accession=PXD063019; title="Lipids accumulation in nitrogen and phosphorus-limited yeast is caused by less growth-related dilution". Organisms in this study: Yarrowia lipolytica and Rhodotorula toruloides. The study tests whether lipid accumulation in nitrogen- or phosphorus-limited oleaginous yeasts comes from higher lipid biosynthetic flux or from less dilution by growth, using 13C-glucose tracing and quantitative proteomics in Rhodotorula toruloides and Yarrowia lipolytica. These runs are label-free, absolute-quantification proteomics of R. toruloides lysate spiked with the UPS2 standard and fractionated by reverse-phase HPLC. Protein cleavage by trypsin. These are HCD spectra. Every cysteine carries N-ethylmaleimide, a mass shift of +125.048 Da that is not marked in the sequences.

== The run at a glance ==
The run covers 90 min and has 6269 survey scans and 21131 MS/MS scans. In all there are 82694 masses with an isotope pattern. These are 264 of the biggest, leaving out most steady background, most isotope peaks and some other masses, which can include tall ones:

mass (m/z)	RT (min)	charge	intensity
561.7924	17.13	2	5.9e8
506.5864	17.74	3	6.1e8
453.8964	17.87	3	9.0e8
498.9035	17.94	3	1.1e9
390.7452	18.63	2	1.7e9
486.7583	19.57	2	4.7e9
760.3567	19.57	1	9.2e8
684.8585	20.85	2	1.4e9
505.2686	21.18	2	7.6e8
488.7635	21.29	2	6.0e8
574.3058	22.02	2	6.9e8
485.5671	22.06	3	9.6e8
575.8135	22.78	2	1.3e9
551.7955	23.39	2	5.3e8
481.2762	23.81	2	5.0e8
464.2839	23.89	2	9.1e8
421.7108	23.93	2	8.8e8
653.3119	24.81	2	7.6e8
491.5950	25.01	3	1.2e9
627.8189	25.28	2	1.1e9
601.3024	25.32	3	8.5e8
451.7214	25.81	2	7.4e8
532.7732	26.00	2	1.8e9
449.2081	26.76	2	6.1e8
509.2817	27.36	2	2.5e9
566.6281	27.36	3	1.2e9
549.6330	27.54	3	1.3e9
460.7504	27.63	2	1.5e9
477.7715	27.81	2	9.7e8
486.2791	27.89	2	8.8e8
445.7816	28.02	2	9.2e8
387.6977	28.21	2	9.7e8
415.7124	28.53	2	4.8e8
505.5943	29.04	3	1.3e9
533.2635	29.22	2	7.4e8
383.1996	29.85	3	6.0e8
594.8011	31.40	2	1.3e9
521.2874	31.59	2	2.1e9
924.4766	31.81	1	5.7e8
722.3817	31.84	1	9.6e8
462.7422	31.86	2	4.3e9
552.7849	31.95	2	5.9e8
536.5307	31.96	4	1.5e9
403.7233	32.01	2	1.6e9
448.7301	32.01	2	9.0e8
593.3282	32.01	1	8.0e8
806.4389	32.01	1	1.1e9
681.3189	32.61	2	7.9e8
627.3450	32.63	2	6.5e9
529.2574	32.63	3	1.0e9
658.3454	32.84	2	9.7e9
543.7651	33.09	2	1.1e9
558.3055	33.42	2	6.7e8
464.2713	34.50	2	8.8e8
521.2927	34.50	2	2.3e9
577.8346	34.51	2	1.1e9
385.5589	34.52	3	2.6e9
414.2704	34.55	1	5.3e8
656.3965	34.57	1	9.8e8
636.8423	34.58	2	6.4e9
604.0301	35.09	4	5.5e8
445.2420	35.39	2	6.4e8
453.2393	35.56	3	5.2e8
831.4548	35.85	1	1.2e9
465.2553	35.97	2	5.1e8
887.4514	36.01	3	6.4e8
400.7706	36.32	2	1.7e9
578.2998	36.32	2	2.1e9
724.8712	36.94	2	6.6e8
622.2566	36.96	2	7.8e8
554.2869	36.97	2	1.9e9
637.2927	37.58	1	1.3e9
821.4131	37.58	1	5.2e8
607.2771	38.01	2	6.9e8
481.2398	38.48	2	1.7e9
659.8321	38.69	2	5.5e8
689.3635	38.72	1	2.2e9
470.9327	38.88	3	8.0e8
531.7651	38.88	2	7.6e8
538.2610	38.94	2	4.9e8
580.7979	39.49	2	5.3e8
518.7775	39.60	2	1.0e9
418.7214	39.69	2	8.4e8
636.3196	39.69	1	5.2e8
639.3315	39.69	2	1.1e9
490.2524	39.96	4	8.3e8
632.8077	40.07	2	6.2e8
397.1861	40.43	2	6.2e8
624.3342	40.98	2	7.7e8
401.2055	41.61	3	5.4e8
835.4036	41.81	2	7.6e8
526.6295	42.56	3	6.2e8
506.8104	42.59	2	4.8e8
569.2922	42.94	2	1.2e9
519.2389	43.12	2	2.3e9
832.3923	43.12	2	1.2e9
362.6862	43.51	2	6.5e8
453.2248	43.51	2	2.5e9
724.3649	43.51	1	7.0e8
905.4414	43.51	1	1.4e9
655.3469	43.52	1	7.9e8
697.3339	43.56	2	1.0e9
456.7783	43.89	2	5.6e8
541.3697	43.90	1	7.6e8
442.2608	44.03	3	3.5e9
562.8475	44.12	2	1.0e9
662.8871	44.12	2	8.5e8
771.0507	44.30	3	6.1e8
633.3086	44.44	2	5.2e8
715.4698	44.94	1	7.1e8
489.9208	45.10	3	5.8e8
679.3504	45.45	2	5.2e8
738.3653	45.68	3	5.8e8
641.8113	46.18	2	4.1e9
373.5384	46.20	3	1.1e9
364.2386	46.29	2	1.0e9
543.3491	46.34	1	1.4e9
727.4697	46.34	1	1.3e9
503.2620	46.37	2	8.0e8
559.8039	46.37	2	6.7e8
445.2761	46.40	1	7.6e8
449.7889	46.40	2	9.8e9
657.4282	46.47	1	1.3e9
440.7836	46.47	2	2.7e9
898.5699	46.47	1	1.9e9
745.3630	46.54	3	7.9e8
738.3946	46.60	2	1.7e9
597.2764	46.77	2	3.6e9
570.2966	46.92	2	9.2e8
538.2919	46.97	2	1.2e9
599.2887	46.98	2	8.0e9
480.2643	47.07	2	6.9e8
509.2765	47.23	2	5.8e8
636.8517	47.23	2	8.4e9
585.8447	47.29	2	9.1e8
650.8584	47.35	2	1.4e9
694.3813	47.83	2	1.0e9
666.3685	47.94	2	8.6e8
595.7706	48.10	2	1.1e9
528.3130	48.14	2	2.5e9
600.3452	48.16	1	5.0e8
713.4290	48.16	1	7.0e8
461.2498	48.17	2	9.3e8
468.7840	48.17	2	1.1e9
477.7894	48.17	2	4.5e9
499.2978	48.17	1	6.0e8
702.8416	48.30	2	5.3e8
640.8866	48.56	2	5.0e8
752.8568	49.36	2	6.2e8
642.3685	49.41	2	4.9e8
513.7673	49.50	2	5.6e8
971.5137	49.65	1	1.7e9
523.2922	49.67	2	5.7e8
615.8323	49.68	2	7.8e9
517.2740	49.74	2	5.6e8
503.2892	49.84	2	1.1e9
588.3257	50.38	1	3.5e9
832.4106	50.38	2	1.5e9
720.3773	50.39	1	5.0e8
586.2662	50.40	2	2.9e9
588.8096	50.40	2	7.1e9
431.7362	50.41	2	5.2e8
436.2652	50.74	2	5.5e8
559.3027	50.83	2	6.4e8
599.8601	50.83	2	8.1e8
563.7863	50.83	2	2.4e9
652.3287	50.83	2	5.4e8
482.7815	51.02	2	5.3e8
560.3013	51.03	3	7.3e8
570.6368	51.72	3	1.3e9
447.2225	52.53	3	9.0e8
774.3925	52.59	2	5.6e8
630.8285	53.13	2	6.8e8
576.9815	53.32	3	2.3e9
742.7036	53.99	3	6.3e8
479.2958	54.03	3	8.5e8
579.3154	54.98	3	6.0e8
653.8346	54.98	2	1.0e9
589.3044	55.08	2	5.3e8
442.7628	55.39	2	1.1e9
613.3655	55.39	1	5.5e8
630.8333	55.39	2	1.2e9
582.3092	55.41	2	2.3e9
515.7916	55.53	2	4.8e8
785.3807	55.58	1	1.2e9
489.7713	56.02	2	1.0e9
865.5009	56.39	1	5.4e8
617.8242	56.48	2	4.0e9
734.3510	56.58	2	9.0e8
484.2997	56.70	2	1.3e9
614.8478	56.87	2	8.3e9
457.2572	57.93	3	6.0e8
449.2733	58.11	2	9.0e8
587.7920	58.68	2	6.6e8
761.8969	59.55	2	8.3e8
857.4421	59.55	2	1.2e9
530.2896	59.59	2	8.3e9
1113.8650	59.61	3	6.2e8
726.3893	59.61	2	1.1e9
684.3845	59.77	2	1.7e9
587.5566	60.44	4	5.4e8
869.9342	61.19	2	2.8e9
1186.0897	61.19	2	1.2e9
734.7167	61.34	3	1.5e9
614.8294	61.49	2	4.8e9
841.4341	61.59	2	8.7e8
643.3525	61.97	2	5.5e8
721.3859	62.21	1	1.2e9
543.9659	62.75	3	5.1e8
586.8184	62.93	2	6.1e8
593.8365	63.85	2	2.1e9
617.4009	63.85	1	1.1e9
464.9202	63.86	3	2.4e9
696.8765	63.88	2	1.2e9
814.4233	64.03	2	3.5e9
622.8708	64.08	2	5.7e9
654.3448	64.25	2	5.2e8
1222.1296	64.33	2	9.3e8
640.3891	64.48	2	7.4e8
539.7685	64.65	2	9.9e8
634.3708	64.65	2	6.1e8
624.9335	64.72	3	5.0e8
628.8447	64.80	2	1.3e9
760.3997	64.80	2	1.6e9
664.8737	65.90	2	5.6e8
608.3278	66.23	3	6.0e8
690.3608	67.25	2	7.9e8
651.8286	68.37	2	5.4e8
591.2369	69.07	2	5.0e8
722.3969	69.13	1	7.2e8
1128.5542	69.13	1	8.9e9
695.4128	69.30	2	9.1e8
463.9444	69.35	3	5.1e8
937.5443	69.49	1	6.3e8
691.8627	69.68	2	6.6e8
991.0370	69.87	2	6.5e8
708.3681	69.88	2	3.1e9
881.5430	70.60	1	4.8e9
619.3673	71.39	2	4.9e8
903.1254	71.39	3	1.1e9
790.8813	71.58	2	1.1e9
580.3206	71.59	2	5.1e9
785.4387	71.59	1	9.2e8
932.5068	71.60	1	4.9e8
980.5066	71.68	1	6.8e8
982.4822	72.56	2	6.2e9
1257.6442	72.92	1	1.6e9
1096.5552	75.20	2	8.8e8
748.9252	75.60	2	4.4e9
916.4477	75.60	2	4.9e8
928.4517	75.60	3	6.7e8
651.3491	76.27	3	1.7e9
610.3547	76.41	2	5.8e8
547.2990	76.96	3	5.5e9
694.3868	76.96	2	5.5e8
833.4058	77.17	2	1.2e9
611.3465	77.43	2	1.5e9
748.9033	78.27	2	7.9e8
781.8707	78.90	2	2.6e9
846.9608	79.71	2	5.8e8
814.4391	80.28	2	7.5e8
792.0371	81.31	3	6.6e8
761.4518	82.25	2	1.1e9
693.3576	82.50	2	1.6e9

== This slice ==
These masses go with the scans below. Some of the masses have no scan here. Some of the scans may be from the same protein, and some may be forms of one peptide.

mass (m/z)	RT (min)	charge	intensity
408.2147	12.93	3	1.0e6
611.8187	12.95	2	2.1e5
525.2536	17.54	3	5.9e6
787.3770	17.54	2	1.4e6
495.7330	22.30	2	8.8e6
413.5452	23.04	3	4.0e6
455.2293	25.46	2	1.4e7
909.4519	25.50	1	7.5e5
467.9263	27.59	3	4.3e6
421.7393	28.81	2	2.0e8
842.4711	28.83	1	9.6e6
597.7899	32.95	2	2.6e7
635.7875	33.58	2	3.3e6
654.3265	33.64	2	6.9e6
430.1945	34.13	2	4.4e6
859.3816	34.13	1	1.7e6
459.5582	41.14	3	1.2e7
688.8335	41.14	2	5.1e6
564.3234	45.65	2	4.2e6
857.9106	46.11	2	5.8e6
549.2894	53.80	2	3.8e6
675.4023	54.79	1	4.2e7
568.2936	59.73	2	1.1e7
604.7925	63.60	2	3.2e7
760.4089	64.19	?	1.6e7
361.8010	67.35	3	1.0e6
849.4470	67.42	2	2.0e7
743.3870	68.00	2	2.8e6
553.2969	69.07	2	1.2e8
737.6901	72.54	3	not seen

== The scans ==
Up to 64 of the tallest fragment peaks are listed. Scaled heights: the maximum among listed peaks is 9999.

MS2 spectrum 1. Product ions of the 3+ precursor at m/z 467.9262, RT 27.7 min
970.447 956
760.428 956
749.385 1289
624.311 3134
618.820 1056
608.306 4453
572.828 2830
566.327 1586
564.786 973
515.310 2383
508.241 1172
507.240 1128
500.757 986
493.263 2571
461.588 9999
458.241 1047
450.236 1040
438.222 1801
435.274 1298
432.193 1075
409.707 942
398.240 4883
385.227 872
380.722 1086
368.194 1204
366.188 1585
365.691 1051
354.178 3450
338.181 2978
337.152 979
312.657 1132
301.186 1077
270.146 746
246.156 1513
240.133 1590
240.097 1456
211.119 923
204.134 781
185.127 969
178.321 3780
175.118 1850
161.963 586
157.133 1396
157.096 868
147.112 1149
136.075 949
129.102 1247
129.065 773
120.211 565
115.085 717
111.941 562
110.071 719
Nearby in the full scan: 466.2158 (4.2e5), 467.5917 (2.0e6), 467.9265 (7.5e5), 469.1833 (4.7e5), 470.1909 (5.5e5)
Putative peptide: QQDIRPPPAPPGK via the M+1 peak
Reliability: 99%
From: Putative microtubule-associated protein (FGENESH: predicted gene_14.155, A0A0K3CM56)
Annotation: 129.102 is y1-H2O | 147.112 is y1 | 204.134 is y2 | 240.097 is b2-NH3 | 301.186 is y3 | 312.657 is b5-NH3++ | 380.722 is y8++ | 398.240 is y4 | 409.707 is b7-NH3++ | 458.241 is b8-NH3++ | 461.588 is precursor-H2O+++ | 493.263 is b9-H2O++ | 515.310 is y10++ | 566.327 is y6 | 572.828 is y11++ | 618.820 is b12-H2O++ | 624.311 is b5-NH3 | 760.428 is y8

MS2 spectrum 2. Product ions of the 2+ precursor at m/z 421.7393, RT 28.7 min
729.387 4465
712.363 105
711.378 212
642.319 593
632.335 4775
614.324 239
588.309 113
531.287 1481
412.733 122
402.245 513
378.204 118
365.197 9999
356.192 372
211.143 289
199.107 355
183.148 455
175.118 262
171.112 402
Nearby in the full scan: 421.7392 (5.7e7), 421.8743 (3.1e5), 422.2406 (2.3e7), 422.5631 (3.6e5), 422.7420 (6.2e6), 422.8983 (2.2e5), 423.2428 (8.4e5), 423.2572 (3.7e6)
Putative peptide: IPTENLR
Reliability: 99%
From: Translation initiation factor RLI1 (Rt10032_c04g2133, A0A511KDU7)
Annotation: 171.112 is internal PT-CO | 175.118 is y1 | 183.148 is a2 | 199.107 is internal PT | 211.143 is b2 | 356.192 is y6-H2O++ | 365.197 is y6++ | 402.245 is y3 | 412.733 is precursor-H2O++ | 531.287 is y4 | 614.324 is y5-H2O | 632.335 is y5 | 711.378 is y6-H2O | 712.363 is y6-NH3 | 729.387 is y6

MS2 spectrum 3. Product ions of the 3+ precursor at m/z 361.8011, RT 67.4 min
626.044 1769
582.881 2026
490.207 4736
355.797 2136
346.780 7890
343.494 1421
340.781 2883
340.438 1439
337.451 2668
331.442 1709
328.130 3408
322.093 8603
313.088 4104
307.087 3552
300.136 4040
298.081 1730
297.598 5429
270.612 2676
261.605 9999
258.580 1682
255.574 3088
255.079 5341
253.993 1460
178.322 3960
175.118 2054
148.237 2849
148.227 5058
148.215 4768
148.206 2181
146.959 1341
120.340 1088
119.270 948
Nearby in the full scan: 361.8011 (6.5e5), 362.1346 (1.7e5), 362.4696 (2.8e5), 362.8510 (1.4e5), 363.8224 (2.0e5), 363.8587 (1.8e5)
Putative peptide: not identified

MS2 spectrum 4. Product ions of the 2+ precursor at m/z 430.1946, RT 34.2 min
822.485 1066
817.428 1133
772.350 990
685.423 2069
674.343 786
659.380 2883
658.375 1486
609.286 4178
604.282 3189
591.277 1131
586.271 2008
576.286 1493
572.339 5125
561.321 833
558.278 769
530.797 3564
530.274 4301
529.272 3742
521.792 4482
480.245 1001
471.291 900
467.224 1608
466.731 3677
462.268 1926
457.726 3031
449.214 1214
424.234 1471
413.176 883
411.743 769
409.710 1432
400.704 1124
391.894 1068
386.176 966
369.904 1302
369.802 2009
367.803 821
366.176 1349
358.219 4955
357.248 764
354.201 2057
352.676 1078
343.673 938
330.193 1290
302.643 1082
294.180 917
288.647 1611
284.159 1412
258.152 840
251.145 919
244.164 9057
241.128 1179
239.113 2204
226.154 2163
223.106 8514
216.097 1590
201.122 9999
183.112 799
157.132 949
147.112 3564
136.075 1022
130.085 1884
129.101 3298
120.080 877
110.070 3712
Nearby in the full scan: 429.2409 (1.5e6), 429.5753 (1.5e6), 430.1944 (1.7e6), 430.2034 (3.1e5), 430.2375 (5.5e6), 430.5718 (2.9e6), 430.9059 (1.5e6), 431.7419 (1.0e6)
Putative peptide: SYEDAFK
Reliability: 85%
From: HMG box domain-containing protein (AAT19DRAFT_13946, A0A2T0AA86)
Annotation: 120.080 is immonium F | 129.101 is y1-H2O | 130.085 is y1-NH3 | 136.075 is immonium Y | 147.112 is y1 | 223.106 is a2 | 294.180 is y2 | 480.245 is y4 | 591.277 is y5-H2O | 609.286 is y5 | 772.350 is y6
Likely co-fragmented peptide: DLHTHITNLPK, charge 3, m/z 430.24; its peaks: 244.164 is y2 | 357.248 is y3 | 366.176 is b3 | 467.224 is b4 | 471.291 is y4 | 572.339 is y5 | 604.282 is b5 | 685.423 is y6 | 822.485 is y7

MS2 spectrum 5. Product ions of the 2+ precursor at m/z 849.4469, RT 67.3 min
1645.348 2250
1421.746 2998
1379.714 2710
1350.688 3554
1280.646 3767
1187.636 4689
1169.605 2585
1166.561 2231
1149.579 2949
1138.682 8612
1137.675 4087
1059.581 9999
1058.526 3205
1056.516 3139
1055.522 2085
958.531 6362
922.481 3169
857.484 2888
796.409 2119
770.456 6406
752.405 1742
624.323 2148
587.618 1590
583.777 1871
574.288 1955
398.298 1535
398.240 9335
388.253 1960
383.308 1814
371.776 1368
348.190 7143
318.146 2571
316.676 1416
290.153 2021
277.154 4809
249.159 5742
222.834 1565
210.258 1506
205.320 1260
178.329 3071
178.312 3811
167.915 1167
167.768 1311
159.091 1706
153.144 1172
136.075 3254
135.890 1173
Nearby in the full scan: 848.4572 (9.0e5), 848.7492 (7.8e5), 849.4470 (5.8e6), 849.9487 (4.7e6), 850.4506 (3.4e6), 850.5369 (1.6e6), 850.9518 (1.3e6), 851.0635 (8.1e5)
Putative peptide: LYAYQTTSPWVQIK
Reliability: 99%
From: mannose-1-phosphate guanylyltransferase (FGENESH: predicted gene_14.192, A0A0K3CU80)
Annotation: 136.075 is immonium Y | 159.091 is immonium W | 249.159 is a2 | 277.154 is b2 | 348.190 is b3 | 388.253 is y3 | 770.456 is y6 | 857.484 is y7 | 958.531 is y8 | 1059.581 is y9 | 1187.636 is y10 | 1350.688 is y11 | 1421.746 is y12

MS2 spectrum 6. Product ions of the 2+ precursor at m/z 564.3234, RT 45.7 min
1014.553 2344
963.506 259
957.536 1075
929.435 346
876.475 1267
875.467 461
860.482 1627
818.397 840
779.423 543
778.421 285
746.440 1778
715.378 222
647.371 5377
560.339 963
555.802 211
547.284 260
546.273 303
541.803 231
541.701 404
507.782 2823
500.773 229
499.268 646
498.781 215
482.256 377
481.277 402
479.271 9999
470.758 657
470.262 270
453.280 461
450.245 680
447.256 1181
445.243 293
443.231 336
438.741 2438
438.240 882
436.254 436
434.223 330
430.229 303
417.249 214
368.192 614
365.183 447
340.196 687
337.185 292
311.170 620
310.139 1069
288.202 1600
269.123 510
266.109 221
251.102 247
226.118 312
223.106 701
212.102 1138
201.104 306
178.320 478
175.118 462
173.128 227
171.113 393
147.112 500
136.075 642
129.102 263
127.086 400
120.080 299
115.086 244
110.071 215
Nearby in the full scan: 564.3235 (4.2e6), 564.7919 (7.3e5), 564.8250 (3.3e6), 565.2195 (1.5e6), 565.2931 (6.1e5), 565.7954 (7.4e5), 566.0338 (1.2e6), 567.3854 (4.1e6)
Putative peptide: IGPNVSIGSGVK
Reliability: 99%
From: mannose-1-phosphate guanylyltransferase (FGENESH: predicted gene_14.192, A0A0K3CU80)
Annotation: 129.102 is y1-H2O | 147.112 is y1 | 171.113 is b2 | 212.102 is internal PN | 269.123 is internal GPN | 311.170 is internal PNV | 365.183 is b4-NH3 | 368.192 is internal GPNV | 430.229 is y5-NH3 | 447.256 is y5 | 453.280 is a5 | 470.262 is y10-H2O++ | 470.758 is y10-NH3++ | 479.271 is y10++ | 481.277 is b5 | 498.781 is y11-H2O++ | 499.268 is y11-NH3++ | 507.782 is y11++ | 560.339 is y6 | 647.371 is y7 | 746.440 is y8 | 860.482 is y9 | 957.536 is y10 | 1014.553 is y11

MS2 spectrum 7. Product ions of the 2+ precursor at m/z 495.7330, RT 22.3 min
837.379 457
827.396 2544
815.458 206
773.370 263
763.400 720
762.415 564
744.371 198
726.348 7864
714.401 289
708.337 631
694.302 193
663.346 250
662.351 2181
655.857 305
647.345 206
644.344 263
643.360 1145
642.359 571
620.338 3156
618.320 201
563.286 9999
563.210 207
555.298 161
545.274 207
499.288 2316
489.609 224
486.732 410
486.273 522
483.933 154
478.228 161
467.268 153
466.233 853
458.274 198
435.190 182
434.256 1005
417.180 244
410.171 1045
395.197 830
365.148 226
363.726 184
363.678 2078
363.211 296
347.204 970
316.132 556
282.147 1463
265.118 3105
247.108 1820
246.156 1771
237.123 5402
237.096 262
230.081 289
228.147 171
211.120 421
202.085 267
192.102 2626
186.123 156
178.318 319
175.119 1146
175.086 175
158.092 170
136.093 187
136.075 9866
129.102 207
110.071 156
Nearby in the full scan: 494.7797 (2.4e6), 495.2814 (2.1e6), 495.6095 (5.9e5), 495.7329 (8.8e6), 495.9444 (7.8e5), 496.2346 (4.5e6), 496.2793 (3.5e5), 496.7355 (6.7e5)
Putative peptide: YTYPAM(ox)TK
Reliability: 99%
From: Translation initiation factor RLI1 (Rt10032_c04g2133, A0A511KDU7)
Annotation: 129.102 is y1-H2O | 136.075 is immonium Y | 237.123 is a2 | 247.108 is b2-H2O | 265.118 is b2 | 282.147 is y5++ | 316.132 is internal PAM(ox) | 363.678 is y6++ | 395.197 is y3 | 410.171 is b3-H2O | 417.180 is internal PAM(ox)T | 466.233 is y4 | 486.732 is precursor-H2O++ | 499.288 is y5-CH4SO | 545.274 is y5-H2O | 563.286 is y5 | 662.351 is y6-CH4SO | 708.337 is y6-H2O | 726.348 is y6 | 763.400 is y7-CH4SO | 827.396 is y7

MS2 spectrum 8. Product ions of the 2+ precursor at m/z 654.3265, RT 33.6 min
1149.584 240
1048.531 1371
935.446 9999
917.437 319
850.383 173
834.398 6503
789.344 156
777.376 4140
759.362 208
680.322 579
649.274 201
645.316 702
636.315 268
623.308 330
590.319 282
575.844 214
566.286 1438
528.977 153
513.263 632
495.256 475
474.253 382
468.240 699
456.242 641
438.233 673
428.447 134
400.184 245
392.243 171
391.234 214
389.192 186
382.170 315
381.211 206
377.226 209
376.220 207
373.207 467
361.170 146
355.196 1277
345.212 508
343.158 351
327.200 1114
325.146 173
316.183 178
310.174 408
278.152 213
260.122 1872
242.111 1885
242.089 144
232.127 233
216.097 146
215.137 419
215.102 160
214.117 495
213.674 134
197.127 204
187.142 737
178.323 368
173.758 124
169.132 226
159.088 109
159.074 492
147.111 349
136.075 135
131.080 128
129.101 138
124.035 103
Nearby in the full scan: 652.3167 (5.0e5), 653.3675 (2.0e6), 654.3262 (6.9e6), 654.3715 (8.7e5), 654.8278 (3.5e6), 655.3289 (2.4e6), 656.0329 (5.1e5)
Putative peptide: TGTITGPPDSAYK
Reliability: 99%
From: E2 ubiquitin-conjugating enzyme (AAT19DRAFT_15546, A0A2T0A7K9)
Annotation: 129.101 is y1-H2O | 131.080 is a2 | 136.075 is immonium Y | 147.111 is y1 | 159.074 is b2 | 187.142 is internal TI-CO | 197.127 is internal TI-H2O | 215.137 is internal TI | 232.127 is a3 | 242.111 is b3-H2O | 260.122 is b3 | 310.174 is y2 | 316.183 is internal TIT | 345.212 is a4 | 355.196 is b4-H2O | 373.207 is b4 | 381.211 is y3 | 389.192 is y7++ | 456.242 is b5-H2O | 468.240 is y4 | 474.253 is b5 | 513.263 is b6-H2O | 566.286 is y11-H2O++ | 645.316 is precursor-H2O++ | 680.322 is y6 | 759.362 is y7-H2O | 777.376 is y7 | 834.398 is y8 | 917.437 is y9-H2O | 935.446 is y9 | 1048.531 is y10 | 1149.584 is y11

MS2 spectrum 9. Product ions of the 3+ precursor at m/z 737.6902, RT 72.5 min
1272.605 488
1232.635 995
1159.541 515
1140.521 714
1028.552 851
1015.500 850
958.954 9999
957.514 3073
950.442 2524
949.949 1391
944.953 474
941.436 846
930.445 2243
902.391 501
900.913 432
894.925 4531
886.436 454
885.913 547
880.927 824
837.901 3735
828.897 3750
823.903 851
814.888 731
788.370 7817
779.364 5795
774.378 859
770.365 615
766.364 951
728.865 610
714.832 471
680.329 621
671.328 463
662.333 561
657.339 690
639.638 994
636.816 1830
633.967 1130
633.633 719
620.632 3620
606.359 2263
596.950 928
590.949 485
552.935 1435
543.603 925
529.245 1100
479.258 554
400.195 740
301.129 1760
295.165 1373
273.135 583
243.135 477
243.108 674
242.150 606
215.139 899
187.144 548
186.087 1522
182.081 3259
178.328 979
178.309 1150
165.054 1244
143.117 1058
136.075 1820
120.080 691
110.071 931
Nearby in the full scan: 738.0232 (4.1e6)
Putative peptide: HYVEKPEEFLSDTVNAGLY
Reliability: 99%
From: mannose-1-phosphate guanylyltransferase (FGENESH: predicted gene_14.192, A0A0K3CU80)
Annotation: 110.071 is immonium H | 120.080 is immonium F | 136.075 is immonium Y | 182.081 is y1 | 186.087 is internal NA | 242.150 is internal AGL | 243.108 is internal NAG | 273.135 is a2 | 295.165 is y2 | 301.129 is b2 | 400.195 is b3 | 529.245 is b4 | 636.816 is b10++ | 657.339 is b5 | 671.328 is b11-H2O++ | 680.329 is b11++ | 779.364 is b13-H2O++ | 788.370 is b13++ | 828.897 is b14-H2O++ | 837.901 is b14++ | 885.913 is b15-H2O++ | 894.925 is b15++ | 930.445 is b16++ | 949.949 is b17-H2O++ | 950.442 is b17-NH3++ | 958.954 is b17++ | 1015.500 is b18++ | 1159.541 is b9

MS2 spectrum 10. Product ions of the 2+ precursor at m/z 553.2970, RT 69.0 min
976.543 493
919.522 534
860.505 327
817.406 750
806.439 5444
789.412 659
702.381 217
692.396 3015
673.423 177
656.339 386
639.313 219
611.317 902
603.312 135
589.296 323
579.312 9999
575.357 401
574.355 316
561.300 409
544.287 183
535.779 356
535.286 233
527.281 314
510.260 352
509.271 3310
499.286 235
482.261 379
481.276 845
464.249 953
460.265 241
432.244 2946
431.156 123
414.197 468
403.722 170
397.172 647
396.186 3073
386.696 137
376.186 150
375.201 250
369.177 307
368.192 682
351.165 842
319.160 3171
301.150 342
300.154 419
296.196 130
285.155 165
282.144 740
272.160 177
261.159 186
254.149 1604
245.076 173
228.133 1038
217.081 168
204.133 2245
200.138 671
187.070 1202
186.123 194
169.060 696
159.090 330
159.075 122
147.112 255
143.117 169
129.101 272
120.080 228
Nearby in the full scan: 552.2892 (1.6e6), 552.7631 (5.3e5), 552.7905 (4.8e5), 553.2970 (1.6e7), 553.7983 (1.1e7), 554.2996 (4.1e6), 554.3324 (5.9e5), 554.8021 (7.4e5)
Putative peptide: EGINIFLDGK
Reliability: 99%
From: Translation initiation factor RLI1 (Rt10032_c04g2133, A0A511KDU7)
Annotation: 120.080 is immonium F | 129.101 is y1-H2O | 147.112 is y1 | 159.075 is a2 | 169.060 is b2-H2O | 186.123 is y2-H2O | 187.070 is b2 | 200.138 is internal IN-CO | 204.133 is y2 | 228.133 is internal IN | 261.159 is internal IF | 272.160 is a3 | 282.144 is b3-H2O | 285.155 is internal GIN | 300.154 is b3 | 301.150 is y3-H2O | 319.160 is y3 | 375.201 is internal NIF | 376.186 is internal FLD | 396.186 is b4-H2O | 397.172 is b4-NH3 | 403.722 is y7++ | 414.197 is b4 | 432.244 is y4 | 460.265 is y8++ | 499.286 is a5 | 509.271 is b5-H2O | 527.281 is b5 | 544.287 is precursor-H2O++ | 561.300 is y5-H2O | 579.312 is y5 | 656.339 is b6-H2O | 692.396 is y6 | 789.412 is y7-NH3 | 806.439 is y7 | 919.522 is y8 | 976.543 is y9

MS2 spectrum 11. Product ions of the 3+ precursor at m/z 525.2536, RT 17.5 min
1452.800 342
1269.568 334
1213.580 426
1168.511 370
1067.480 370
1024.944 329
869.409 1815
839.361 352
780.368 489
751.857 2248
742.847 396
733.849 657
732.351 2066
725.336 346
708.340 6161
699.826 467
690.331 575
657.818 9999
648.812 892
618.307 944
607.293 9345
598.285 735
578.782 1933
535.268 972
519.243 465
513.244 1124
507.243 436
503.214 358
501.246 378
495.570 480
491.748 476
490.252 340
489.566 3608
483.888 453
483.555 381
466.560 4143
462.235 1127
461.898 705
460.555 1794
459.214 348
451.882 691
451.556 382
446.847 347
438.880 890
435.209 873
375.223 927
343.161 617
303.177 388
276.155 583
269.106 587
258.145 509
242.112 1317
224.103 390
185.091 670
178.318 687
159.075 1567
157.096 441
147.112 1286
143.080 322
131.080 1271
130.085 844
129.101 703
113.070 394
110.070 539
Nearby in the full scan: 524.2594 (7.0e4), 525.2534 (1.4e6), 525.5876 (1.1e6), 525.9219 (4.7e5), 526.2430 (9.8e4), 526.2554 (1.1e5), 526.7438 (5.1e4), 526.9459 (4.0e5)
Putative peptide: ASTTGSSLHNGADVEK
Reliability: 99%
From: GPR1/FUN34/yaaH family-domain containing protein (AAT19DRAFT_13824, A0A2T0A9X5)
Annotation: 110.070 is immonium H | 129.101 is y1-H2O | 130.085 is y1-NH3 | 131.080 is a2 | 147.112 is y1 | 159.075 is b2 | 242.112 is b3-H2O | 258.145 is y2-H2O | 276.155 is y2 | 343.161 is b4-H2O | 375.223 is y3 | 435.209 is y8++ | 438.880 is y13+++ | 490.252 is y4 | 491.748 is y9++ | 519.243 is precursor-H2O+++ | 535.268 is y10++ | 578.782 is y11++ | 598.285 is y12-H2O++ | 607.293 is y12++ | 618.307 is y6 | 648.812 is y13-H2O++ | 657.818 is y13++ | 699.826 is y14-NH3++ | 708.340 is y14++ | 732.351 is y7 | 742.847 is y15-H2O++ | 751.857 is y15++ | 869.409 is y8 | 1067.480 is b12-NH3 | 1213.580 is y12

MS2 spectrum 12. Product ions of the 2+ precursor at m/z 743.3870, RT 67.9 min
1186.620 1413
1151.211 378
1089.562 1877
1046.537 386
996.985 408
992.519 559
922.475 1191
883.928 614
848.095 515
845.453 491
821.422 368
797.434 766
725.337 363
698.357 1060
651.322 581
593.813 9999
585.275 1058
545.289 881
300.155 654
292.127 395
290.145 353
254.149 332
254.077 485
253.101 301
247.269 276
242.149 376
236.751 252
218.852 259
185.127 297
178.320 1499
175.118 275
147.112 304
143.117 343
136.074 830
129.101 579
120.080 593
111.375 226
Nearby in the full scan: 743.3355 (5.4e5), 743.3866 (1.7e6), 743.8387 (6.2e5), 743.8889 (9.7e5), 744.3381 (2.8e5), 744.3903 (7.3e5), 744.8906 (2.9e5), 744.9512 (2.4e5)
Putative peptide: no reliable match

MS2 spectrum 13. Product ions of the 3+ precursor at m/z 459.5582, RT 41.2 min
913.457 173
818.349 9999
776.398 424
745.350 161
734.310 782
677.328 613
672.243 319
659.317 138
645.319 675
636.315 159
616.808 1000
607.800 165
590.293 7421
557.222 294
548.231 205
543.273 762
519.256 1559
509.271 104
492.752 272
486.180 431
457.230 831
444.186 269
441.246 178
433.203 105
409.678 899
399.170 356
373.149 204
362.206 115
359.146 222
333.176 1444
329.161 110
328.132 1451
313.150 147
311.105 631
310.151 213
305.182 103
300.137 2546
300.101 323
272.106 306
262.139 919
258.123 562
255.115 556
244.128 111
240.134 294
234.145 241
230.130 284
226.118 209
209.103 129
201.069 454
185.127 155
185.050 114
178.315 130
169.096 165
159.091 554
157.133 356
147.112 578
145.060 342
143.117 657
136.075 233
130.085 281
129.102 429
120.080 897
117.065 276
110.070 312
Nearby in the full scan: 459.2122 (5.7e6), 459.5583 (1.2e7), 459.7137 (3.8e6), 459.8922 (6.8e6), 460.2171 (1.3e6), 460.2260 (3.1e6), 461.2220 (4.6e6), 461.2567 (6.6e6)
Putative peptide: SGFTAHVSMPGASK
Reliability: 99%
From: Putative microtubule-associated protein (FGENESH: predicted gene_14.155, A0A0K3CM56)
Annotation: 110.070 is immonium H | 117.065 is a2 | 120.080 is immonium F | 129.102 is y1-H2O | 130.085 is y1-NH3 | 145.060 is b2 | 147.112 is y1 | 226.118 is internal PGA | 230.130 is y5++ | 234.145 is y2 | 305.182 is y3 | 310.151 is internal TAH | 313.150 is internal PGAS | 362.206 is y4 | 441.246 is y5-H2O | 457.230 is y9++ | 492.752 is y10++ | 543.273 is y11++ | 590.293 is y6 | 607.800 is y12-H2O++ | 616.808 is y12++ | 636.315 is y13-H2O++ | 645.319 is y13++ | 659.317 is y7-H2O | 677.328 is y7 | 776.398 is y8 | 913.457 is y9

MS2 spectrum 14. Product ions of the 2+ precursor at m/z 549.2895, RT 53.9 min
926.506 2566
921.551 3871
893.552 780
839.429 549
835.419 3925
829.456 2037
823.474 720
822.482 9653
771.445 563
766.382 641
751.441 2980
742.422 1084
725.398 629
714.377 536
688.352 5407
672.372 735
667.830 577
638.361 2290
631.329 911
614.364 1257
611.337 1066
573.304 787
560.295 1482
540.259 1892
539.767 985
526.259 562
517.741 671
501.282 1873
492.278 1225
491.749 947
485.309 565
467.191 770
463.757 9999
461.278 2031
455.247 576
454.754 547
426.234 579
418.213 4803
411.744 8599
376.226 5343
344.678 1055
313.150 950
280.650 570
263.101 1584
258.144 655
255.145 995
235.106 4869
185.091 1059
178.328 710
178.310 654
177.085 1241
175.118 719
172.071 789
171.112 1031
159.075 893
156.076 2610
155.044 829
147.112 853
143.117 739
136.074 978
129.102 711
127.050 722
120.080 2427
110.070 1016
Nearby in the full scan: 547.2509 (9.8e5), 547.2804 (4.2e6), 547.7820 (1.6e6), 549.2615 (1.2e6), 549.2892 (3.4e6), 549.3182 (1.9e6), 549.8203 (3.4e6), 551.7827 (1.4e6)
Putative peptide: GNPSQIFVVH
Reliability: 99%
From: mannose-1-phosphate guanylyltransferase (FGENESH: predicted gene_14.192, A0A0K3CU80)
Annotation: 110.070 is immonium H | 120.080 is immonium F | 155.044 is b2-NH3 | 156.076 is y1 | 172.071 is b2 | 255.145 is y2 | 313.150 is internal PSQ | 426.234 is internal PSQI | 454.754 is y8-H2O++ | 455.247 is y8-NH3++ | 463.757 is y8++ | 467.191 is b5-NH3 | 501.282 is y4 | 573.304 is internal PSQIF | 614.364 is y5 | 672.372 is internal PSQIFV | 725.398 is y6-NH3 | 742.422 is y6 | 829.456 is y7 | 926.506 is y8

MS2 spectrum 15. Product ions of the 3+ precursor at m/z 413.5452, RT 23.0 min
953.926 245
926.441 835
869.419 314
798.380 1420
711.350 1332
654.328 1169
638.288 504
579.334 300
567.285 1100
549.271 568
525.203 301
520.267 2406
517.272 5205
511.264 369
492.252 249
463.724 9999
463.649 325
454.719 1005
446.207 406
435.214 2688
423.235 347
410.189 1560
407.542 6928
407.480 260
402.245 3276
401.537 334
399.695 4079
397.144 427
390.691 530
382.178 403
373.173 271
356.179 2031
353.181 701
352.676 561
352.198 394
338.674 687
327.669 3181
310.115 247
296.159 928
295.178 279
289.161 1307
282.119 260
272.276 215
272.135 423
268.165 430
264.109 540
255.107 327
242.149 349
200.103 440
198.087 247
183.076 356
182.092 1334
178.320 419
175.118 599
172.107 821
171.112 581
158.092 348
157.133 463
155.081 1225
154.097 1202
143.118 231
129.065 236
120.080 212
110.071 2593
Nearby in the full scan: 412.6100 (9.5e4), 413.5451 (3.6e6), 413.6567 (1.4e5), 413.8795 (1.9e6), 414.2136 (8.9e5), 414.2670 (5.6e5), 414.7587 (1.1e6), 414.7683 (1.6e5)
Putative peptide: unidentified

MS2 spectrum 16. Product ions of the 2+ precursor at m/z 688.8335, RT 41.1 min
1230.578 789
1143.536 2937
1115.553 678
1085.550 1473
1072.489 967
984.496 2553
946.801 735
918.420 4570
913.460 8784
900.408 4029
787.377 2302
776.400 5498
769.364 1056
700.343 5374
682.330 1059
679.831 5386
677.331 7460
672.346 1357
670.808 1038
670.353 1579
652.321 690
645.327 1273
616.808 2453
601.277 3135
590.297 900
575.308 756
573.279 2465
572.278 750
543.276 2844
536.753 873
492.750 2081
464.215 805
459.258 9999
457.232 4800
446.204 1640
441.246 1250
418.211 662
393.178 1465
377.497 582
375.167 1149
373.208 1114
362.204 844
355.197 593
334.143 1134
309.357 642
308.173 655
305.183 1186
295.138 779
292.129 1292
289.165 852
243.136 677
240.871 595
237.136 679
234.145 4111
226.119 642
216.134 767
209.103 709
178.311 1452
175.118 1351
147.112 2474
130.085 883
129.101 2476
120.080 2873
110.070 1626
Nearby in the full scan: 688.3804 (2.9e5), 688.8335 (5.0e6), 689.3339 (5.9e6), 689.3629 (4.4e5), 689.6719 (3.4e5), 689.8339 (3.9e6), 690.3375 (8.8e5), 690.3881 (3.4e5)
Same neutral mass as scan 13, at another charge and at about the same time. The peaks in common include scan 13's y7, y8, y9, y9++, y10++, y11++, y12++ and y13++.
Putative peptide: SGFTAHVSMPGASK
Reliability: 99%
From: Putative microtubule-associated protein (FGENESH: predicted gene_14.155, A0A0K3CM56)
Annotation: 110.070 is immonium H | 120.080 is immonium F | 129.101 is y1-H2O | 130.085 is y1-NH3 | 147.112 is y1 | 209.103 is internal AH | 216.134 is y2-H2O | 226.119 is internal PGA | 234.145 is y2 | 237.136 is internal HV | 292.129 is b3 | 305.183 is y3 | 308.173 is internal AHV | 362.204 is y4 | 375.167 is b4-H2O | 393.178 is b4 | 441.246 is y5-H2O | 446.204 is b5-H2O | 457.232 is y9++ | 459.258 is y5 | 464.215 is b5 | 492.750 is y10++ | 536.753 is b11++ | 543.276 is y11++ | 572.278 is y6-H2O | 573.279 is y6-NH3 | 590.297 is y6 | 601.277 is b6 | 616.808 is y12++ | 645.327 is y13++ | 672.346 is a7 | 677.331 is y7 | 679.831 is precursor-H2O++ | 682.330 is b7-H2O | 700.343 is b7 | 769.364 is b8-H2O | 776.400 is y8 | 787.377 is b8 | 900.408 is b9-H2O | 913.460 is y9 | 918.420 is b9 | 984.496 is y10 | 1072.489 is b11 | 1085.550 is y11 | 1143.536 is b12 | 1230.578 is b13

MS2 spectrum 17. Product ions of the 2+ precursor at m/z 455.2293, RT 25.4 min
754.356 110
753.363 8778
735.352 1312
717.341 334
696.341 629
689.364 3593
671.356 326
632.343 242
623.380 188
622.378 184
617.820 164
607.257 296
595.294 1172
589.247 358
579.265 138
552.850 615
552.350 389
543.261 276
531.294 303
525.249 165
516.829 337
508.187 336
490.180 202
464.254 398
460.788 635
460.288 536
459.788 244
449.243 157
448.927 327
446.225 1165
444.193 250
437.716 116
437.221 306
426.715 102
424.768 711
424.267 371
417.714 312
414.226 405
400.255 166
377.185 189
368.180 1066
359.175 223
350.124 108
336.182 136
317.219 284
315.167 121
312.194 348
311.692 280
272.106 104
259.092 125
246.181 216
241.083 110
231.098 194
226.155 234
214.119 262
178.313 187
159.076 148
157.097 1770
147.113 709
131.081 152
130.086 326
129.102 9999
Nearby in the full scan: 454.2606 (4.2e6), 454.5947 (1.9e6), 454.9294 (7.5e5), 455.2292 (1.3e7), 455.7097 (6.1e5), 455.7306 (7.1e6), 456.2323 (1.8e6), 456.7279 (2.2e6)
Putative peptide: GVGTMM(ox)AVK
Reliability: 85%
Lower-ranked matches: GVGTM(ox)MAVK (prob. 15%)
The peaks do not settle the modification site.
From: mannose-1-phosphate guanylyltransferase (FGENESH: predicted gene_14.192, A0A0K3CU80)
Annotation for the leading candidate: 129.102 is a2 | 130.086 is y1-NH3 | 131.081 is internal GT-CO | 147.113 is y1 | 157.097 is b2 | 159.076 is internal GT | 214.119 is b3 | 246.181 is y2 | 315.167 is b4 | 317.219 is y3 | 368.180 is y7-H2O++ | 377.185 is y7++ | 400.255 is y4-CH4SO | 417.714 is y8-H2O++ | 426.715 is y8++ | 446.225 is precursor-H2O++ | 464.254 is y4 | 531.294 is y5-CH4SO | 595.294 is y5 | 632.343 is y6-CH4SO | 689.364 is y7-CH4SO | 696.341 is y6 | 735.352 is y7-H2O | 753.363 is y7

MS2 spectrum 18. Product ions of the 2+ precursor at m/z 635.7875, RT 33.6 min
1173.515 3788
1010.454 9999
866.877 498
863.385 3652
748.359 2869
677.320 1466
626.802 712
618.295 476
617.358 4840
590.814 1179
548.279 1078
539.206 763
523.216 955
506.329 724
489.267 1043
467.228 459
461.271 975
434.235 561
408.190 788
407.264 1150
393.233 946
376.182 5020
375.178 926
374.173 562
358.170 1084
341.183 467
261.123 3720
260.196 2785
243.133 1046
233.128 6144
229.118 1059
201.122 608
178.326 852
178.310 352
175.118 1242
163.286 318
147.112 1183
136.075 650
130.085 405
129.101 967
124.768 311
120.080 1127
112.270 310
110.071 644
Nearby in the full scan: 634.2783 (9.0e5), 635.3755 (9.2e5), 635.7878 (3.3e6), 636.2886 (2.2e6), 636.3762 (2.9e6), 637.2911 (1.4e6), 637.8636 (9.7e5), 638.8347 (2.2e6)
Putative peptide: PYFDAENGTTR
Reliability: 99%
From: Putative TfdA family taurine dioxygenase (FGENESH: predicted gene_16.78, A0A0K3CV70)
Annotation: 120.080 is immonium F | 136.075 is immonium Y | 175.118 is y1 | 233.128 is a2 | 261.123 is b2 | 408.190 is b3 | 434.235 is y4 | 523.216 is b4 | 548.279 is y5 | 677.320 is y6 | 748.359 is y7 | 863.385 is y8 | 1010.454 is y9 | 1173.515 is y10

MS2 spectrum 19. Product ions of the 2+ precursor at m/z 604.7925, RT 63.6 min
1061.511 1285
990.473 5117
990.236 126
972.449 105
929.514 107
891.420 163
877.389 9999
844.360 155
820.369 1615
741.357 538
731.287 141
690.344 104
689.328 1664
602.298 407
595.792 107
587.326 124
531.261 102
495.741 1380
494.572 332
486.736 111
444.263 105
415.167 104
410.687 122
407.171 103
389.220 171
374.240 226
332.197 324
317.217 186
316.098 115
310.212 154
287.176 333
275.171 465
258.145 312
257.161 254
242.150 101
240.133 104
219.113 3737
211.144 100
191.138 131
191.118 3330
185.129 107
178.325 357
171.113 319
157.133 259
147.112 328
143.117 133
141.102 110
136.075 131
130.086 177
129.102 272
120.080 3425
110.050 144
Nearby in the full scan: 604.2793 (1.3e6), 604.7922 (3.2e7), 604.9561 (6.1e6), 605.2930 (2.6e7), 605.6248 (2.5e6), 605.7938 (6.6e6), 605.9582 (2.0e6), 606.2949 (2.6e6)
Putative peptide: FAIGMSCVQK
Reliability: 99%
From: Translation initiation factor RLI1 (Rt10032_c04g2133, A0A511KDU7)
Annotation: 120.080 is immonium F | 129.102 is y1-H2O | 130.086 is y1-NH3 | 143.117 is internal IG-CO | 147.112 is y1 | 157.133 is internal AI-CO | 171.113 is internal IG | 185.129 is internal AI | 191.118 is a2 | 219.113 is b2 | 242.150 is internal AIG | 257.161 is y2-H2O | 258.145 is y2-NH3 | 275.171 is y2 | 316.098 is internal SC | 332.197 is b3 | 374.240 is y3 | 389.220 is b4 | 410.687 is y6++ | 415.167 is internal SCV | 486.736 is y8-H2O++ | 495.741 is y8++ | 531.261 is y9++ | 595.792 is precursor-H2O++ | 602.298 is y4 | 689.328 is y5 | 820.369 is y6 | 877.389 is y7 | 990.473 is y8 | 1061.511 is y9

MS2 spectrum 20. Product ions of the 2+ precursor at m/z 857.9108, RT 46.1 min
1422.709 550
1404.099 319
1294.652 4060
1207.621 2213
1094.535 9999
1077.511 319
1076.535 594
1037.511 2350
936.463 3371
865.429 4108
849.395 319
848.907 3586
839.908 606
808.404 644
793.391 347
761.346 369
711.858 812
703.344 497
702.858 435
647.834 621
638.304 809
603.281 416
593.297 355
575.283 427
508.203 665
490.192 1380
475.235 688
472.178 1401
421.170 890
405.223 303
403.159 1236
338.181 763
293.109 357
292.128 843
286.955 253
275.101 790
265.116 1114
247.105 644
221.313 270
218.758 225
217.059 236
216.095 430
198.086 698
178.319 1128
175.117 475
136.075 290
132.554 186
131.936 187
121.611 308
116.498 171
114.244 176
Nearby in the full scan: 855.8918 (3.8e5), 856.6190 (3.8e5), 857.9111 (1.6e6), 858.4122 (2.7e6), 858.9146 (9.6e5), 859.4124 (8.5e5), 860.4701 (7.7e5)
Putative peptide: EYQSLGTAGGLYHYR
Reliability: 99%
From: mannose-1-phosphate guanylyltransferase (FGENESH: predicted gene_14.192, A0A0K3CU80)
Annotation: 136.075 is immonium Y | 175.117 is y1 | 198.086 is internal QS-H2O | 216.095 is internal QS | 265.116 is a2 | 275.101 is b2-H2O | 292.128 is internal YQ | 293.109 is b2 | 338.181 is y2 | 403.159 is b3-H2O | 421.170 is b3 | 475.235 is y3 | 490.192 is b4-H2O | 508.203 is b4 | 603.281 is b5-H2O | 638.304 is y4 | 647.834 is y12++ | 702.858 is y13-H2O++ | 703.344 is y13-NH3++ | 711.858 is y13++ | 761.346 is b7-H2O | 793.391 is y14++ | 808.404 is y6 | 848.907 is precursor-H2O++ | 849.395 is precursor-NH3++ | 865.429 is y7 | 936.463 is y8 | 1037.511 is y9 | 1076.535 is y10-H2O | 1077.511 is b11 | 1094.535 is y10 | 1207.621 is y11 | 1294.652 is y12 | 1422.709 is y13

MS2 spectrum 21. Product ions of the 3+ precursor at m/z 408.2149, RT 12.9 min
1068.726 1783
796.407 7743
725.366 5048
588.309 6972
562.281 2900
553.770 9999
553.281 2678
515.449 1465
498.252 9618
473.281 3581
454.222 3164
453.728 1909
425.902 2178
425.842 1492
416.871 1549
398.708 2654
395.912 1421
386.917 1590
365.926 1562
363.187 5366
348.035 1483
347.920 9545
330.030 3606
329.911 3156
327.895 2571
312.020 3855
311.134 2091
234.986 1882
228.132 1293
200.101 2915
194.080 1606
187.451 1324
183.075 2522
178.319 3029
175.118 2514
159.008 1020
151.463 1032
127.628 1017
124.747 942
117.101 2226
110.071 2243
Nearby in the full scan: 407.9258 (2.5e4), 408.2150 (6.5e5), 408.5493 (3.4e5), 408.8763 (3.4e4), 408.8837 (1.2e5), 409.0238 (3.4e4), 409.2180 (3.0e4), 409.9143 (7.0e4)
Putative peptide: VQAQAHDAQVR
Reliability: 95%
From: Putative TfdA family taurine dioxygenase (FGENESH: predicted gene_16.78, A0A0K3CV70)
Annotation: 110.071 is immonium H | 175.118 is y1 | 200.101 is internal QA | 228.132 is b2 | 363.187 is y6++ | 398.708 is y7++ | 453.728 is y8-H2O++ | 454.222 is y8-NH3++ | 473.281 is y4 | 498.252 is y9++ | 553.281 is y10-H2O++ | 553.770 is y10-NH3++ | 562.281 is y10++ | 588.309 is y5 | 725.366 is y6 | 796.407 is y7

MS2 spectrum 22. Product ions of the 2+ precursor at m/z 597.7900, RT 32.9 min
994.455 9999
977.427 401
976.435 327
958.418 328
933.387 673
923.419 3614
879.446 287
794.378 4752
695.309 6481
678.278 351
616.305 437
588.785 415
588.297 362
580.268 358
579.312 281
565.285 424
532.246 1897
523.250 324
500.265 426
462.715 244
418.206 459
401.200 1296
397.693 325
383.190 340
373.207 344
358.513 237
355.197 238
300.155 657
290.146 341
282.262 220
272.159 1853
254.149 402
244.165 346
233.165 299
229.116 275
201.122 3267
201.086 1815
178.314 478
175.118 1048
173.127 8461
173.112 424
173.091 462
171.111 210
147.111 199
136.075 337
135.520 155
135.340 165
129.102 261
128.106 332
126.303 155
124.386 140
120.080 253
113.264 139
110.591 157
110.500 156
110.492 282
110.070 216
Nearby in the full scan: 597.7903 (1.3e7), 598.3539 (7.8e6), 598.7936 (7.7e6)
Putative peptide: SIAEVYNQDR
Reliability: 99%
From: E2 ubiquitin-conjugating enzyme (AAT19DRAFT_15546, A0A2T0A7K9)
Annotation: 136.075 is immonium Y | 173.091 is internal AE-CO | 173.127 is a2 | 175.118 is y1 | 201.086 is internal AE | 201.122 is b2 | 229.116 is internal EV | 244.165 is a3 | 254.149 is b3-H2O | 272.159 is b3 | 290.146 is y2 | 300.155 is internal AEV | 373.207 is a4 | 383.190 is b4-H2O | 397.693 is y6++ | 401.200 is b4 | 418.206 is y3 | 500.265 is b5 | 532.246 is y4 | 588.785 is precursor-H2O++ | 678.278 is y5-NH3 | 695.309 is y5 | 794.378 is y6 | 923.419 is y7 | 976.435 is y8-H2O | 977.427 is y8-NH3 | 994.455 is y8

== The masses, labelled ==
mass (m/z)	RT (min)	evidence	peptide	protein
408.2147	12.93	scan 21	VQAQAHDAQVR	Putative TfdA family taurine dioxygenase (A0A0K3CV70)
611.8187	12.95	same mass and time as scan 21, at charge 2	VQAQAHDAQVR	Putative TfdA family taurine dioxygenase (A0A0K3CV70)
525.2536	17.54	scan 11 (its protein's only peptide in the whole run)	ASTTGSSLHNGADVEK	GPR1/FUN34/yaaH family-domain containing protein (A0A2T0A9X5) (rests on one peptide)
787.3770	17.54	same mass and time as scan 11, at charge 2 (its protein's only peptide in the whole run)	ASTTGSSLHNGADVEK	GPR1/FUN34/yaaH family-domain containing protein (A0A2T0A9X5) (rests on one peptide)
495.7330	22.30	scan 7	YTYPAM(ox)TK	Translation initiation factor RLI1 (A0A511KDU7)
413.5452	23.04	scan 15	not assigned	-
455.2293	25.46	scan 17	GVGTMM(ox)AVK (site uncertain)	mannose-1-phosphate guanylyltransferase (A0A0K3CU80)
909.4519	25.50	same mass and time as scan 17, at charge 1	GVGTMM(ox)AVK (site uncertain)	mannose-1-phosphate guanylyltransferase (A0A0K3CU80)
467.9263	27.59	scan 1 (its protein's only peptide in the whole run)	QQDIRPPPAPPGK via the M+1 peak	Putative microtubule-associated protein (A0A0K3CM56) (rests on one peptide)
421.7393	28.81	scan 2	IPTENLR	Translation initiation factor RLI1 (A0A511KDU7)
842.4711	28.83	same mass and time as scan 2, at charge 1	IPTENLR	Translation initiation factor RLI1 (A0A511KDU7)
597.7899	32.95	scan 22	SIAEVYNQDR	E2 ubiquitin-conjugating enzyme (A0A2T0A7K9)
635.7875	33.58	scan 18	PYFDAENGTTR	Putative TfdA family taurine dioxygenase (A0A0K3CV70)
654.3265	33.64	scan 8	TGTITGPPDSAYK	E2 ubiquitin-conjugating enzyme (A0A2T0A7K9)
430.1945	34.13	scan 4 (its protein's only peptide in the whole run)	SYEDAFK	HMG box domain-containing protein (A0A2T0AA86) (rests on one peptide)
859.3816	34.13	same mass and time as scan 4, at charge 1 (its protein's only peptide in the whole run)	SYEDAFK	HMG box domain-containing protein (A0A2T0AA86) (rests on one peptide)
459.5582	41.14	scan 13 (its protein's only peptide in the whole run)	SGFTAHVSMPGASK	Putative microtubule-associated protein (A0A0K3CM56) (rests on one peptide)
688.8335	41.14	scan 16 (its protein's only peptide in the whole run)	SGFTAHVSMPGASK	Putative microtubule-associated protein (A0A0K3CM56) (rests on one peptide)
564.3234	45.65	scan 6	IGPNVSIGSGVK	mannose-1-phosphate guanylyltransferase (A0A0K3CU80)
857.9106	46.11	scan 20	EYQSLGTAGGLYHYR	mannose-1-phosphate guanylyltransferase (A0A0K3CU80)
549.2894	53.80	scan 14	GNPSQIFVVH	mannose-1-phosphate guanylyltransferase (A0A0K3CU80)
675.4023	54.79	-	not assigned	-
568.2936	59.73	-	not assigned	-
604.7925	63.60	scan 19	FAIGMSCVQK	Translation initiation factor RLI1 (A0A511KDU7)
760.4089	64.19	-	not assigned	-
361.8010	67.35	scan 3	not assigned	-
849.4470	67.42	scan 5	LYAYQTTSPWVQIK	mannose-1-phosphate guanylyltransferase (A0A0K3CU80)
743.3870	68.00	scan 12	not assigned	-
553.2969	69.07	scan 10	EGINIFLDGK	Translation initiation factor RLI1 (A0A511KDU7)
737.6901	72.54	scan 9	HYVEKPEEFLSDTVNAGLY	mannose-1-phosphate guanylyltransferase (A0A0K3CU80)

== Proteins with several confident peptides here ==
- Scans 1, 13 and 16: 2 peptides of Putative microtubule-associated protein (FGENESH: predicted gene_14.155, A0A0K3CM56). These scans cover residues 389-401 and 404-417 of its 1278 residues.
- Scans 2, 7, 10 and 19: 4 peptides of Translation initiation factor RLI1 (Rt10032_c04g2133, A0A511KDU7). These scans cover residues 227-236, 309-325 and 350-357 of its 627 residues.
- Scans 5, 6, 9, 14, 17 and 20: 6 peptides of mannose-1-phosphate guanylyltransferase (FGENESH: predicted gene_14.192, A0A0K3CU80). These scans cover residues 108-122, 128-137, 158-166, 189-207, 257-270 and 335-346 of its 436 residues.
- Scans 8 and 22: 2 peptides of E2 ubiquitin-conjugating enzyme (AAT19DRAFT_15546, A0A2T0A7K9). These scans cover residues 36-48 and 125-134 of its 150 residues.
- Scans 18 and 21: 2 peptides of Putative TfdA family taurine dioxygenase (FGENESH: predicted gene_16.78, A0A0K3CV70). These scans cover residues 329-339 and 380-390 of its 398 residues.